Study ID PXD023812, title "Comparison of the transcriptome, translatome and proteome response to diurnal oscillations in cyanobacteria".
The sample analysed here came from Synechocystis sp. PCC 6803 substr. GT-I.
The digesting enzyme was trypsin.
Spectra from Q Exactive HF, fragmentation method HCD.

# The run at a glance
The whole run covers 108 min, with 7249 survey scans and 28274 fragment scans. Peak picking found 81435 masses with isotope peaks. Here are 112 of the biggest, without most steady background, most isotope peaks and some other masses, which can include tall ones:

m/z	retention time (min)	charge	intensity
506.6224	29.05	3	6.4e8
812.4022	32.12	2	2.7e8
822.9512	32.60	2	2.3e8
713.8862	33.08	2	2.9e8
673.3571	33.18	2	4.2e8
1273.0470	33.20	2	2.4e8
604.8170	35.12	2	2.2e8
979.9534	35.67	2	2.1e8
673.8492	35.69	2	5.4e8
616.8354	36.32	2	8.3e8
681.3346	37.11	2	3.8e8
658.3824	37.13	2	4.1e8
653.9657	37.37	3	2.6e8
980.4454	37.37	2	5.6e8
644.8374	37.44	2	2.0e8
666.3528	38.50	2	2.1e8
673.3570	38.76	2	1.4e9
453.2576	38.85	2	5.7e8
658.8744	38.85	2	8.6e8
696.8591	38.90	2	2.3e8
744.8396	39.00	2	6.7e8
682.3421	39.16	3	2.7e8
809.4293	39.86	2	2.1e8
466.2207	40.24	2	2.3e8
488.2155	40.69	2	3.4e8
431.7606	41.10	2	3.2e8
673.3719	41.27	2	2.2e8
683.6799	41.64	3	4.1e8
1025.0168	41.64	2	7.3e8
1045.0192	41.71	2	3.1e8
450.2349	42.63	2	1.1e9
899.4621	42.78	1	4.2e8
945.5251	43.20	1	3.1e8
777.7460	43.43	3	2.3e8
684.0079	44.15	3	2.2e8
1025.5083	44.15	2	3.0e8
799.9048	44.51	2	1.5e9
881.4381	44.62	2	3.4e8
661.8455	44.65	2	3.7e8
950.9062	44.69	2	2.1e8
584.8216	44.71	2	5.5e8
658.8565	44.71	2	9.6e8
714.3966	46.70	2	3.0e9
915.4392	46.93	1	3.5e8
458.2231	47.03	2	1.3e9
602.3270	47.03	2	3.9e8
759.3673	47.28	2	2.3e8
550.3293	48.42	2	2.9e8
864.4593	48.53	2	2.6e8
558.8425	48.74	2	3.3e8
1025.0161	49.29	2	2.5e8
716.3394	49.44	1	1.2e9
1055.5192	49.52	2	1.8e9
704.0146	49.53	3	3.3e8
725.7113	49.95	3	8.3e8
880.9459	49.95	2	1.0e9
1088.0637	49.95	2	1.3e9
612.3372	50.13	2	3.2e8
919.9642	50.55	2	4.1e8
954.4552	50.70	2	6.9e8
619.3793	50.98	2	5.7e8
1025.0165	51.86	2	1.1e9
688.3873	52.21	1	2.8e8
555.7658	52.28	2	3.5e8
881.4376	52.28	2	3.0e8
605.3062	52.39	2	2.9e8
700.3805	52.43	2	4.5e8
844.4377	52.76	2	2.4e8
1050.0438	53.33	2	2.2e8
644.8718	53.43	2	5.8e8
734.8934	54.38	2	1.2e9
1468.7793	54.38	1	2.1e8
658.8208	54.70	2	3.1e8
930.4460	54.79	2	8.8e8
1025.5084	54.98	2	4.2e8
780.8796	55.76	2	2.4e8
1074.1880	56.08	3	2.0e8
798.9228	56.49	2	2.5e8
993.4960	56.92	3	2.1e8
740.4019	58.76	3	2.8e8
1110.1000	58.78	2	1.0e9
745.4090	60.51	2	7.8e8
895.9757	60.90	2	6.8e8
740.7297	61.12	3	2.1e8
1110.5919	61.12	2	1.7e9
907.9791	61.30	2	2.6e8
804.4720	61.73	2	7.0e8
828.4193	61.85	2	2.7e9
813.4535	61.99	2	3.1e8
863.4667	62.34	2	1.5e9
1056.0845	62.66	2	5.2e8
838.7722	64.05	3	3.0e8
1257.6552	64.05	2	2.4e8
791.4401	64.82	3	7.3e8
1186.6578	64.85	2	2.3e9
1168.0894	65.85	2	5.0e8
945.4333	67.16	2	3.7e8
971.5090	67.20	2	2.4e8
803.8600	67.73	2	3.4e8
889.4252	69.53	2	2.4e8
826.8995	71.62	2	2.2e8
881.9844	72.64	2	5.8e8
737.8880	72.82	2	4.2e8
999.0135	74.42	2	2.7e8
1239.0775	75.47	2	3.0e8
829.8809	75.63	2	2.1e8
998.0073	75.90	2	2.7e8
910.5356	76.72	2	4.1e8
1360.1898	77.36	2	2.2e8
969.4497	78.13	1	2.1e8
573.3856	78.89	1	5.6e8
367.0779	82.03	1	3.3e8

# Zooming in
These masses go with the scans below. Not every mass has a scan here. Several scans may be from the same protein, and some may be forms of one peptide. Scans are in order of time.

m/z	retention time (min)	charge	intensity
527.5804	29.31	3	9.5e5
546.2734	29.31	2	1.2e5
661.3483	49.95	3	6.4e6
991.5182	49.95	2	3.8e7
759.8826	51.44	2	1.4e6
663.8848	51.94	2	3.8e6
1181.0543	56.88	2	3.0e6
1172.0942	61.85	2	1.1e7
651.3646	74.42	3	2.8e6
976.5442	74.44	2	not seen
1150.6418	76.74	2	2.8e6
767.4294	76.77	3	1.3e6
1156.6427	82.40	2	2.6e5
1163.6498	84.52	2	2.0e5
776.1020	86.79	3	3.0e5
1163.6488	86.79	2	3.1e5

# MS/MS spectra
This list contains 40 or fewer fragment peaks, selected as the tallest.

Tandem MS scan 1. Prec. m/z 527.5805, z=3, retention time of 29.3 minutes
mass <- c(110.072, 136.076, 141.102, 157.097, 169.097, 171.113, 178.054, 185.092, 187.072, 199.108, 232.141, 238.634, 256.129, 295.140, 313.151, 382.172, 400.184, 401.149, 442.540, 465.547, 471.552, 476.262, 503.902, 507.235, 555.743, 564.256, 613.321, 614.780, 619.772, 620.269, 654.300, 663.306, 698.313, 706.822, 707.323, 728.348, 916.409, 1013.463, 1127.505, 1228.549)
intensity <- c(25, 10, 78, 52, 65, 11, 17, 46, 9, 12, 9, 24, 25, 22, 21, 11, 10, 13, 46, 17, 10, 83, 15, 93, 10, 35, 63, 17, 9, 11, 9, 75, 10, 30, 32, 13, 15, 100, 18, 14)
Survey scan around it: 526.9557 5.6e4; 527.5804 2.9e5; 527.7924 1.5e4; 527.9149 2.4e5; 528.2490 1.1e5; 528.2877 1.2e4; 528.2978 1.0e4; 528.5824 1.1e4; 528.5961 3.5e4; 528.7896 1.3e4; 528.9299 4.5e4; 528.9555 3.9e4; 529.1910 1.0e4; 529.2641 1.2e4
Putative peptide: APSPTNPGMDHPFGR (confidence 0.99)
Protein: Methyl-accepting chemotaxis protein (mcpA, P73008)
Peak labels:
ion	m/z
Imm-H	110.072
a2	141.102
int. PS-CO	157.097
b2	169.097
int. PT-CO	171.113
int. PS	185.092
int. PT	199.108
y2	232.141
y4 2+	238.634
b3	256.129
int. PTN-H2O	295.140
int. PTN	313.151
int. SPTN	400.184
int. PGMD	401.149
y12 3+	442.540
y13 3+	471.552
y4	476.262
y14 3+	503.902
y9 2+	507.235
y10-NH3 2+	555.743
y10 2+	564.256
y5	613.321
y11 2+	614.780
y12-H2O 2+	654.300
y12 2+	663.306
y13-NH3 2+	698.313
y13 2+	706.822
y13 2+ M+1	707.323
y6	728.348
y8	916.409
y9	1013.463
y10	1127.505
y11	1228.549

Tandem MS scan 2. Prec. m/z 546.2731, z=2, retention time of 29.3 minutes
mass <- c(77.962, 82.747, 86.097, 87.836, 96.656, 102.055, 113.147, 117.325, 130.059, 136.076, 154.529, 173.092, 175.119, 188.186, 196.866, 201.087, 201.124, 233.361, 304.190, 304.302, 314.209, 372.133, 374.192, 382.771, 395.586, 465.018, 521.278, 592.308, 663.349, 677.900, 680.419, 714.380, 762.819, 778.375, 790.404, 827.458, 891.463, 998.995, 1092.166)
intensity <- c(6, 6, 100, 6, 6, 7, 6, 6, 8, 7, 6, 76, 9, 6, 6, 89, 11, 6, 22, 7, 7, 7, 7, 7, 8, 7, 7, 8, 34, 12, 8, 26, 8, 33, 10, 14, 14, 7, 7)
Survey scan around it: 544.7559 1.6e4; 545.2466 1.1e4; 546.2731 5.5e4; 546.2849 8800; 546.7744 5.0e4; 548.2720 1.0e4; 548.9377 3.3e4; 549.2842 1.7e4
Putative peptide: AELDAANLM(+15.99)K (confidence 0.99)
Protein: Ribose-5-phosphate isomerase A (rpiA, Q55766)
Peak labels:
ion	m/z
Imm-L/I	86.097
Imm-E	102.055
a2	173.092
b2	201.087
y4	521.278
y5	592.308
y6	663.349
y7-CH4SO	714.380
y7	778.375
y8-CH4SO	827.458
y8	891.463

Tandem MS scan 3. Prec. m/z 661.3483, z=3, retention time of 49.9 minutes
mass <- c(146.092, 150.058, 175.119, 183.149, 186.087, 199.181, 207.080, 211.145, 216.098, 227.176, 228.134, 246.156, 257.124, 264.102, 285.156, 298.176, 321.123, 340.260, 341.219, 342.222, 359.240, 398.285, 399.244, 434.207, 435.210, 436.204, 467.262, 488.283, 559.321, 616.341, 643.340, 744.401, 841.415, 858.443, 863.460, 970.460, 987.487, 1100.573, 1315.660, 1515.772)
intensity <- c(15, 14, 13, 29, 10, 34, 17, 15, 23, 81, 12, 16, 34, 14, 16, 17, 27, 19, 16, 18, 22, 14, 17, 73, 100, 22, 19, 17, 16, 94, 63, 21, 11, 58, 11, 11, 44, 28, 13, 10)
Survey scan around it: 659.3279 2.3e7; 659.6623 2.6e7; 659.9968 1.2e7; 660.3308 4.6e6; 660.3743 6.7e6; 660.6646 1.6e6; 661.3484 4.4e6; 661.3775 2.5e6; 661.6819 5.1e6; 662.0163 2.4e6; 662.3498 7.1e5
Putative peptide: AGQPISLSQLENQGAELAR (confidence 0.99)
Protein: Photosystem I assembly protein Ycf4 (ycf4, P72705)
Peak labels:
ion	m/z
y1	175.119
y2	246.156
b3	257.124
int. PIS	298.176
y3	359.240
b5	467.262
y4	488.283
y5	559.321
y6	616.341
y7	744.401
y8-NH3	841.415
y8	858.443
y16 2+	863.460
y9-NH3	970.460
y9	987.487
y10	1100.573
y12	1315.660
y14	1515.772

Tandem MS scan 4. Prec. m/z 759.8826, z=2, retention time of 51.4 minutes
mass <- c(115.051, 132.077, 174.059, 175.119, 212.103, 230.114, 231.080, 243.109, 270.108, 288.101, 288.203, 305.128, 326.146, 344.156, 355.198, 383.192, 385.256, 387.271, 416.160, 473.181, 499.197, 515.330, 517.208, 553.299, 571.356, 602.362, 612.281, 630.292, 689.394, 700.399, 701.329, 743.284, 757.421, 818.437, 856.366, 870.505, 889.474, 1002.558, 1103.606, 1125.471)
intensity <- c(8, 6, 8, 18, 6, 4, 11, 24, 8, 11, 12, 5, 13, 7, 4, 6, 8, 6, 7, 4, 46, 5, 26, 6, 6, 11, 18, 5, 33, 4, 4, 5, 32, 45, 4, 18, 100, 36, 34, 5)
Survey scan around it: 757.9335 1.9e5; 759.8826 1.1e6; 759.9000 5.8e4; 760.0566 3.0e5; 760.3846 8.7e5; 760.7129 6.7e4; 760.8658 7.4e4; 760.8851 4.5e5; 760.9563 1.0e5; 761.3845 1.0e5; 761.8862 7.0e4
Putative peptide: (+42.01)-MGGQTLAESSQVLR (confidence 0.99)
Protein: Photosystem I assembly protein Ycf4 (ycf4, P72705)
Peak labels:
ion	m/z
int. GG	115.051
b1	174.059
y1	175.119
int. QT-H2O	212.103
int. QT	230.114
b2	231.080
int. GGQ	243.109
b3	288.101
y2	288.203
int. GGQT	344.156
y3	387.271
b4	416.160
b5-H2O	499.197
y4	515.330
b5	517.208
y5	602.362
b6-H2O	612.281
b6	630.292
y6	689.394
b7	701.329
y7	818.437
y8	889.474
y9	1002.558
y10	1103.606

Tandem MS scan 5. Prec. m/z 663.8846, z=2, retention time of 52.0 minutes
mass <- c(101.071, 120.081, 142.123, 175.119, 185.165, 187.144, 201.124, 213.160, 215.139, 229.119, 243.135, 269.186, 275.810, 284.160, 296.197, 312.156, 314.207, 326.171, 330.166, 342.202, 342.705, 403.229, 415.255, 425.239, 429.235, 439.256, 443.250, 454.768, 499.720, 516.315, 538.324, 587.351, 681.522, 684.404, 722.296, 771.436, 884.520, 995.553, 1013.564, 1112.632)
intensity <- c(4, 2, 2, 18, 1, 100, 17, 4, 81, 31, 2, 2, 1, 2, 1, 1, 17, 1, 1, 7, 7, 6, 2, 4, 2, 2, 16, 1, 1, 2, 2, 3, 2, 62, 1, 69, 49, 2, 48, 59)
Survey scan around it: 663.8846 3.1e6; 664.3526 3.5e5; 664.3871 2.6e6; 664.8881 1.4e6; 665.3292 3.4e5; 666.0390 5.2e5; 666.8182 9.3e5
Putative peptide: TIVELSPAILDR (confidence 0.99)
Protein: Slr0362 protein (slr0362, Q55579)
Peak labels:
ion	m/z
y1	175.119
int. IV-CO	185.165
a2	187.144
int. LS	201.124
int. IV	213.160
b2	215.139
int. VE	229.119
int. EL	243.135
b3-H2O	296.197
int. ELS-H2O	312.156
b3	314.207
int. ELS	330.166
int. IVE	342.202
y6 2+	342.705
y3	403.229
a4	415.255
b4-H2O	425.239
int. VELS	429.235
b4	443.250
y4	516.315
b5-H2O	538.324
y5	587.351
y6	684.404
y7	771.436
y8	884.520
y9-H2O	995.553
y9	1013.564
y10	1112.632

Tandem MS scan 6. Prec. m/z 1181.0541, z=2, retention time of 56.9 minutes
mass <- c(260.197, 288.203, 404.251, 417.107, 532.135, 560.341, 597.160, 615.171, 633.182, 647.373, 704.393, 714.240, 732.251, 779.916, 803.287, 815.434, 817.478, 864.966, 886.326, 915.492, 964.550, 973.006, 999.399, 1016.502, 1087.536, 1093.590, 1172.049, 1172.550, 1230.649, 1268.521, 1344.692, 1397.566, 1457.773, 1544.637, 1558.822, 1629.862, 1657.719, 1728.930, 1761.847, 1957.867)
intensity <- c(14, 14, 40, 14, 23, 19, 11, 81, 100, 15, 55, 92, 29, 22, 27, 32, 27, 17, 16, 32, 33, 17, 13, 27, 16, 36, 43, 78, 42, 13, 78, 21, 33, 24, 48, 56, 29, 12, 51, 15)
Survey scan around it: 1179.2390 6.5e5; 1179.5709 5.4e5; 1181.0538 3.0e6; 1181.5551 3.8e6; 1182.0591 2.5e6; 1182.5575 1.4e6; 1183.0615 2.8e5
Putative peptide: C(+39.99)SADDTVATINHEFLGSGVGSIK (confidence 0.70)
Protein: histidine kinase (slr0484, Q55177), if the peptide is right
Peak labels:
ion	m/z
y2	260.197
y4	404.251
b4	417.107
b5	532.135
y6	560.341
b6-H2O	615.171
b6	633.182
y7	647.373
y8	704.393
b7-H2O	714.240
b7	732.251
y15 2+	779.916
b8	803.287
y16 2+	815.434
y9	817.478
y17 2+	864.966
b9-H2O	886.326
y18 2+	915.492
y10	964.550
y19 2+	973.006
y11	1093.590
precursor-H2O 2+	1172.049
precursor-NH3 2+	1172.550
y12	1230.649
b12	1268.521
y13	1344.692
b13	1397.566
y14	1457.773
b14	1544.637
y15	1558.822
y16	1629.862
b15	1657.719
y17	1728.930
b19	1957.867

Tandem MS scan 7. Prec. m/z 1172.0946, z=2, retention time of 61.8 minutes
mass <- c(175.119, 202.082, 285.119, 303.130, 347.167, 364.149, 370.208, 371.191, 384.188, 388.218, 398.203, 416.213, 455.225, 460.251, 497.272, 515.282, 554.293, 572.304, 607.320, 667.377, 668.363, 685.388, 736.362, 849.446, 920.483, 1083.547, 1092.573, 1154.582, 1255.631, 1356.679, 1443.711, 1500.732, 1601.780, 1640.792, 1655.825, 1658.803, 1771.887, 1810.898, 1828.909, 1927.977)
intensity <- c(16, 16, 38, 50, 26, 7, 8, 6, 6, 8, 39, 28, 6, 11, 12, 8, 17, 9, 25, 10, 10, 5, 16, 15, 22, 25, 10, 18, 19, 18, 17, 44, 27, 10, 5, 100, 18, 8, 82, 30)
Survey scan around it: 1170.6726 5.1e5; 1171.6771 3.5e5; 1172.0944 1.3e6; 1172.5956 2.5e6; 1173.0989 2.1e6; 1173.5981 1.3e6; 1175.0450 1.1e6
Putative peptide: SNTIVGLGTGSTTAYALEFIGDR (confidence 0.99)
Protein: Ribose-5-phosphate isomerase A (rpiA, Q55766)
Peak labels:
ion	m/z
y1	175.119
b2	202.082
b3-H2O	285.119
b3	303.130
y3	347.167
a4	388.218
b4-H2O	398.203
b4	416.213
y4	460.251
b5-H2O	497.272
b5	515.282
b6-H2O	554.293
b6	572.304
y5	607.320
b7-H2O	667.377
b7-NH3	668.363
b7	685.388
y6	736.362
y7	849.446
y8	920.483
y9	1083.547
y10	1154.582
y11	1255.631
y12	1356.679
y13	1443.711
y14	1500.732
y15	1601.780
y16-H2O	1640.792
y16	1658.803
y17	1771.887
y18-H2O	1810.898
y18	1828.909
y19	1927.977

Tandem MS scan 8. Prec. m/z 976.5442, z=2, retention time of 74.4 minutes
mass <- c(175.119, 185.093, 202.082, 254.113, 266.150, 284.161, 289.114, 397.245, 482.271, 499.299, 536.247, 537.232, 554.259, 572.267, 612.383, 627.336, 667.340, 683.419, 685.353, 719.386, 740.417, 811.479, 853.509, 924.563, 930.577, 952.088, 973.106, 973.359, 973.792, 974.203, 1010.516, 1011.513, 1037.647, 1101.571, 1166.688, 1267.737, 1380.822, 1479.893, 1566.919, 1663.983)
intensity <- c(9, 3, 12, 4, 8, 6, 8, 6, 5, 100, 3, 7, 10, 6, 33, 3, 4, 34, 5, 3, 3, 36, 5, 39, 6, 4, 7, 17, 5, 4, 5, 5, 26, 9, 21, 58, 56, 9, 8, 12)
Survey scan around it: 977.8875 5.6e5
Putative peptide: SNSPSVLTELLQALPNLR (confidence 0.99)
Protein: histidine kinase (slr0484, Q55177)
Peak labels:
ion	m/z
y1	175.119
int. SP	185.093
b2	202.082
int. PSV-H2O	266.150
int. PSV	284.161
b3	289.114
int. PSVL	397.245
y4-NH3	482.271
y4	499.299
b6-H2O	554.259
b6	572.267
y5	612.383
int. PSVLTE	627.336
b7-H2O	667.340
y6	683.419
b7	685.353
y7	811.479
y8	924.563
b10-H2O	1010.516
b10-H2O M+1	1011.513
y9	1037.647
y10	1166.688
y11	1267.737
y12	1380.822
y13	1479.893
y14	1566.919
y15	1663.983

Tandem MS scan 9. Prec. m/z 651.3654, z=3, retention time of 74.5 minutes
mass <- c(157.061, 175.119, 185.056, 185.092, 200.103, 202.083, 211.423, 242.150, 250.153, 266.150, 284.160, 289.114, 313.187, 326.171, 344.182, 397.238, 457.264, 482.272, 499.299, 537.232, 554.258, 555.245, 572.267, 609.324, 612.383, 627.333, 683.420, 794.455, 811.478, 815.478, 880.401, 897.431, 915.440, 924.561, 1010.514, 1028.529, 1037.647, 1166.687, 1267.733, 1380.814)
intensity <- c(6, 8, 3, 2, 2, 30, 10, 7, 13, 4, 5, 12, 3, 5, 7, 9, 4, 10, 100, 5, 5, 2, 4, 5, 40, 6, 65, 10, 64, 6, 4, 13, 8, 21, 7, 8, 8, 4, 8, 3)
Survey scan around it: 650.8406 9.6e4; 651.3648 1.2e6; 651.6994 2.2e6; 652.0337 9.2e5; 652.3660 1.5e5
The same neutral mass as scan 8, in a different charge state and at about the same time. Recurring here: that scan's y5, y6, y7, y8, y9, y10, y11 and y12.
Putative peptide: SNSPSVLTELLQALPNLR (confidence 0.99)
Protein: histidine kinase (slr0484, Q55177)
Peak labels:
ion	m/z
y1	175.119
b2-NH3	185.056
int. SP	185.092
int. QA	200.103
b2	202.083
int. LQ	242.150
y4 2+	250.153
int. PSV-H2O	266.150
int. PSV	284.160
b3	289.114
int. LQA	313.187
int. LTE-H2O	326.171
int. LTE	344.182
int. LTEL	457.264
y4-NH3	482.272
y4	499.299
b6-H2O	554.258
b6-NH3	555.245
b6	572.267
y5	612.383
int. PSVLTE	627.333
y6	683.420
y7-NH3	794.455
y7	811.478
b9-H2O	897.431
b9	915.440
y8	924.561
b10-H2O	1010.514
b10	1028.529
y9	1037.647
y10	1166.687
y11	1267.733
y12	1380.814

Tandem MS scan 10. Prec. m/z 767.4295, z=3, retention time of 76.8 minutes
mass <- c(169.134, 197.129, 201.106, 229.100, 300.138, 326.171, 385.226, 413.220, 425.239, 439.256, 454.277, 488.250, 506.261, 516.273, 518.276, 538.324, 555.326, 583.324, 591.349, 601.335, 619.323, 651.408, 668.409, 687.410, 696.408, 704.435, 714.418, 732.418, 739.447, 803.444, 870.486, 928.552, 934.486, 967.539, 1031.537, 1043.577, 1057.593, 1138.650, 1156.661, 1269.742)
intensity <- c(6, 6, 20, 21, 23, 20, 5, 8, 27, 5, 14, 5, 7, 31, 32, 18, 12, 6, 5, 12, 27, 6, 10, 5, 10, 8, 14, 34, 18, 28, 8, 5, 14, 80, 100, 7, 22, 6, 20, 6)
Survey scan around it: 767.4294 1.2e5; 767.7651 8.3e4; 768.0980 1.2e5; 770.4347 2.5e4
Putative peptide: LGSTFLLPVEVIPMALTPVM(+15.99)R (confidence 0.99)
Protein: Ribose-5-phosphate isomerase A (rpiA, Q55766)
Peak labels:
ion	m/z
int. PV-CO	169.134
int. PV	197.129
int. PM-CO	201.106
int. PM	229.100
int. PMA	300.138
int. PVE	326.171
int. IPMA	413.220
int. PVEV	425.239
int. LPVE	439.256
y4-CH4SO	454.277
b5-H2O	488.250
b5	506.261
y9 2+	516.273
y4	518.276
int. PVEVI	538.324
y5-CH4SO	555.326
b6-H2O	601.335
y5	619.323
y6-CH4SO	668.409
b7-H2O	714.418
y7-CH4SO	739.447
y7	803.444
y8-CH4SO	870.486
b9	928.552
y8	934.486
y9-CH4SO	967.539
y9	1031.537
b10	1057.593
b11-H2O	1138.650
b11	1156.661
b12	1269.742

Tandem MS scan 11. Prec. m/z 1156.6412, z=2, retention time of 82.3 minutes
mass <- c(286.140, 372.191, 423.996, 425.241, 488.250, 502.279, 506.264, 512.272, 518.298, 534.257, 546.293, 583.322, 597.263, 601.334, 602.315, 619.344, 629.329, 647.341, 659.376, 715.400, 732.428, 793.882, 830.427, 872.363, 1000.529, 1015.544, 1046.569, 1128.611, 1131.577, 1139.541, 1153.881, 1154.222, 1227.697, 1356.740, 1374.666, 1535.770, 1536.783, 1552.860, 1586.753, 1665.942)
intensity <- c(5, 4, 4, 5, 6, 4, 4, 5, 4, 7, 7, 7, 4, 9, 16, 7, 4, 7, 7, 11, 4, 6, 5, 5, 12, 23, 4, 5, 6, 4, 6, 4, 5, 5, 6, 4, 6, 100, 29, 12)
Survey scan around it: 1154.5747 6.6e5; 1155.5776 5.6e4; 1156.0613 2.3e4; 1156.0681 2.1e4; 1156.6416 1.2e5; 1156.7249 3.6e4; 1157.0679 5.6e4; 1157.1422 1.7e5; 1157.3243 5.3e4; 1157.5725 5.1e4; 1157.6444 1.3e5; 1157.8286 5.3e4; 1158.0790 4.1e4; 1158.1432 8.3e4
Putative peptide: LGS(+27.99)TFLLPVEVIPMALTPVMR (confidence 0.25); else (+27.99)-LGSTFLLPVEVIPMALTPVMR (confidence 0.10)
Protein: Ribose-5-phosphate isomerase A (rpiA, Q55766), if the peptide is right
Peak labels under the best match:
ion	m/z
b3	286.140
int. PVEV	425.241
y4	502.279
a5	506.264
b5	534.257
a6	619.344
b6-H2O	629.329
b6	647.341
y9	1015.544
y11	1227.697
y12	1356.740
y14	1552.860
y15	1665.942

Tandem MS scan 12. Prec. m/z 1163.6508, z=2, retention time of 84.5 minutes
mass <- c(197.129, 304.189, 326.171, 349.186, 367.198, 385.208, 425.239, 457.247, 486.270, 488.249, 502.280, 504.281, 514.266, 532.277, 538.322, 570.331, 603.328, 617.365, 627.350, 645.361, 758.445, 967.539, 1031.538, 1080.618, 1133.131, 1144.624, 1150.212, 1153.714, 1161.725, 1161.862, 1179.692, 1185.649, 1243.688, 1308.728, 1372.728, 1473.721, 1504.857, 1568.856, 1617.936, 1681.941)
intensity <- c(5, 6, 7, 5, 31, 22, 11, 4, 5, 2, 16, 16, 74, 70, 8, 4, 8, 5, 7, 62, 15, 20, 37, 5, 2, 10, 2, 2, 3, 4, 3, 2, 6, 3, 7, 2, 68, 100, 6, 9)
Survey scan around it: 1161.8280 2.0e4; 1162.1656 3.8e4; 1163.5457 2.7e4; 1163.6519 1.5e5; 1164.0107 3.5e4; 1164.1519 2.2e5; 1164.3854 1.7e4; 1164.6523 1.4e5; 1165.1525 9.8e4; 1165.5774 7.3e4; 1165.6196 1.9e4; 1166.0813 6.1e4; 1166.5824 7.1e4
Putative peptide: (+26.02)-LGSTFLLPVEVIPM(+15.99)ALTPVMR (confidence 0.90)
Protein: Ribose-5-phosphate isomerase A (rpiA, Q55766)
Peak labels:
ion	m/z
b2	197.129
int. PVE	326.171
b4-H2O	367.198
b4	385.208
int. PVEV	425.239
int. VIPM(+15.99)	457.247
y4	502.280
a5	504.281
b5-H2O	514.266
b5	532.277
int. PVEVI	538.322
y5	603.328
a6	617.365
b6-H2O	627.350
b6	645.361
b7	758.445
y9-CH4SO	967.539
y9	1031.538
y10-CH4SO	1080.618
y10	1144.624
y11-CH4SO	1179.692
y11	1243.688
y12-CH4SO	1308.728
y12	1372.728
y14-CH4SO	1504.857
y14	1568.856
y15-CH4SO	1617.936
y15	1681.941

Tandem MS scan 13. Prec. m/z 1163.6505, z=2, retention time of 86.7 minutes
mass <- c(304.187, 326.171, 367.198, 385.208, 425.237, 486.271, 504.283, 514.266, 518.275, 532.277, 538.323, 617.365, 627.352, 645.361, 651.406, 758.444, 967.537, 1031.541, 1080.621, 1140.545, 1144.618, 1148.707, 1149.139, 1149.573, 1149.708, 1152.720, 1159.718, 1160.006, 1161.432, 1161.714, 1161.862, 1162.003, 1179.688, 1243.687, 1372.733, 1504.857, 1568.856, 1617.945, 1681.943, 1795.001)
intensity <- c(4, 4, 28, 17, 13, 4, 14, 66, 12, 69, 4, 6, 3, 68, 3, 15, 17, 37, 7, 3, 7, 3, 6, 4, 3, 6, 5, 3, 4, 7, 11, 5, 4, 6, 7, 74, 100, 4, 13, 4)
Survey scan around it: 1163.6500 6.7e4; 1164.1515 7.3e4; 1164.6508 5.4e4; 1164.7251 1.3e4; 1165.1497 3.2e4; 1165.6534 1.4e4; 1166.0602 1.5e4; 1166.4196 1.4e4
Putative peptide: (+26.02)-LGSTFLLPVEVIPMALTPVM(+15.99)R (confidence 0.40)
Protein: Ribose-5-phosphate isomerase A (rpiA, Q55766), if the peptide is right
Peak labels:
ion	m/z
int. PVE	326.171
b4-H2O	367.198
b4	385.208
int. PVEV	425.237
a5	504.283
b5-H2O	514.266
y4	518.275
b5	532.277
int. PVEVI	538.323
a6	617.365
b6-H2O	627.352
b6	645.361
b7	758.444
y9-CH4SO	967.537
y9	1031.541
y10-CH4SO	1080.621
y10	1144.618
y11-CH4SO	1179.688
y11	1243.687
y12	1372.733
y14-CH4SO	1504.857
y14	1568.856
y15-CH4SO	1617.945
y15	1681.943

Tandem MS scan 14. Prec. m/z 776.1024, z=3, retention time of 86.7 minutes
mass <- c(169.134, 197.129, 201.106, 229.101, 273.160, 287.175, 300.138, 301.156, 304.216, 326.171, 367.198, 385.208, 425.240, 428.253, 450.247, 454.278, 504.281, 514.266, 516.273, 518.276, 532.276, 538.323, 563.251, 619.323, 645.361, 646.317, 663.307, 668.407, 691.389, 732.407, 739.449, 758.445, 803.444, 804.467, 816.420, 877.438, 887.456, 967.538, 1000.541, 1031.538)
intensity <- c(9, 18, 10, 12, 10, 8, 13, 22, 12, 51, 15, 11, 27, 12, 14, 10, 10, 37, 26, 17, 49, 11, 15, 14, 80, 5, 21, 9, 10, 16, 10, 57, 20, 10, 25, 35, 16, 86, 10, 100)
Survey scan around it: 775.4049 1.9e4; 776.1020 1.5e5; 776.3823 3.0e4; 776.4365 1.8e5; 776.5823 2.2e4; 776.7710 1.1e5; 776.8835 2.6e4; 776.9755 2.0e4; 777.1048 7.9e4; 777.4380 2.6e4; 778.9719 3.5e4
Same neutral mass as scan 12, at another charge, but 2 min later. A modification may sit on another residue here, which would move the fragments between the two sites. The peaks in common include that scan's b2, b4, b5, b6, b7 and y9.
Putative peptide: (+26.02)-LGSTFLLPVEVIPMALTPVM(+15.99)R (confidence 0.90)
Protein: Ribose-5-phosphate isomerase A (rpiA, Q55766)
Peak labels:
ion	m/z
a2	169.134
b2	197.129
int. PM-CO	201.106
int. PM	229.101
int. PMA	300.138
int. PVE	326.171
b4-H2O	367.198
b4	385.208
int. PVEV	425.240
y4-CH4SO	454.278
a5	504.281
b5-H2O	514.266
y9 2+	516.273
y4	518.276
b5	532.276
int. PVEVI	538.323
y5	619.323
b6	645.361
y6-CH4SO	668.407
y6	732.407
y7-CH4SO	739.449
b7	758.445
y7	803.444
y9-CH4SO	967.538
y9	1031.538

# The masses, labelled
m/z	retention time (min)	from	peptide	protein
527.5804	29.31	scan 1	APSPTNPGMDHPFGR	mcpA
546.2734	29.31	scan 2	AELDAANLM(+15.99)K	rpiA
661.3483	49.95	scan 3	AGQPISLSQLENQGAELAR	ycf4
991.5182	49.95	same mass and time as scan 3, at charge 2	AGQPISLSQLENQGAELAR	ycf4
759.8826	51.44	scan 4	(+42.01)-MGGQTLAESSQVLR	ycf4
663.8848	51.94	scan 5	TIVELSPAILDR	Slr0362 protein (Q55579)
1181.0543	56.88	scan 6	C(+39.99)SADDTVATINHEFLGSGVGSIK (uncertain)	histidine kinase (Q55177), if the peptide is right
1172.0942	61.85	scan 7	SNTIVGLGTGSTTAYALEFIGDR	rpiA
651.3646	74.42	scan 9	SNSPSVLTELLQALPNLR	histidine kinase (Q55177)
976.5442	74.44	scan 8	SNSPSVLTELLQALPNLR	histidine kinase (Q55177)
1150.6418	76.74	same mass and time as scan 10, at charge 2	LGSTFLLPVEVIPMALTPVM(+15.99)R	rpiA
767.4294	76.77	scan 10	LGSTFLLPVEVIPMALTPVM(+15.99)R	rpiA
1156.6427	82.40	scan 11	LGS(+27.99)TFLLPVEVIPMALTPVMR (only a guess)	rpiA, if the peptide is right
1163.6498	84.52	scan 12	(+26.02)-LGSTFLLPVEVIPM(+15.99)ALTPVMR	rpiA
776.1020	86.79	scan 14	(+26.02)-LGSTFLLPVEVIPMALTPVM(+15.99)R	rpiA
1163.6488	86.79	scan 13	(+26.02)-LGSTFLLPVEVIPMALTPVM(+15.99)R (only a guess)	rpiA, if the peptide is right

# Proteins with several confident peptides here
- Scans 2, 7, 10, 12 and 14: 3 peptides of Ribose-5-phosphate isomerase A (rpiA, Q55766). These scans cover residues 2-11, 24-46 and 134-154 of its 235 residues. Scans 11 and 13 may belong here too.
- Scans 3 and 4: 2 peptides of Photosystem I assembly protein Ycf4 (ycf4, P72705). These scans cover residues 1-14 and 161-179 of its 188 residues.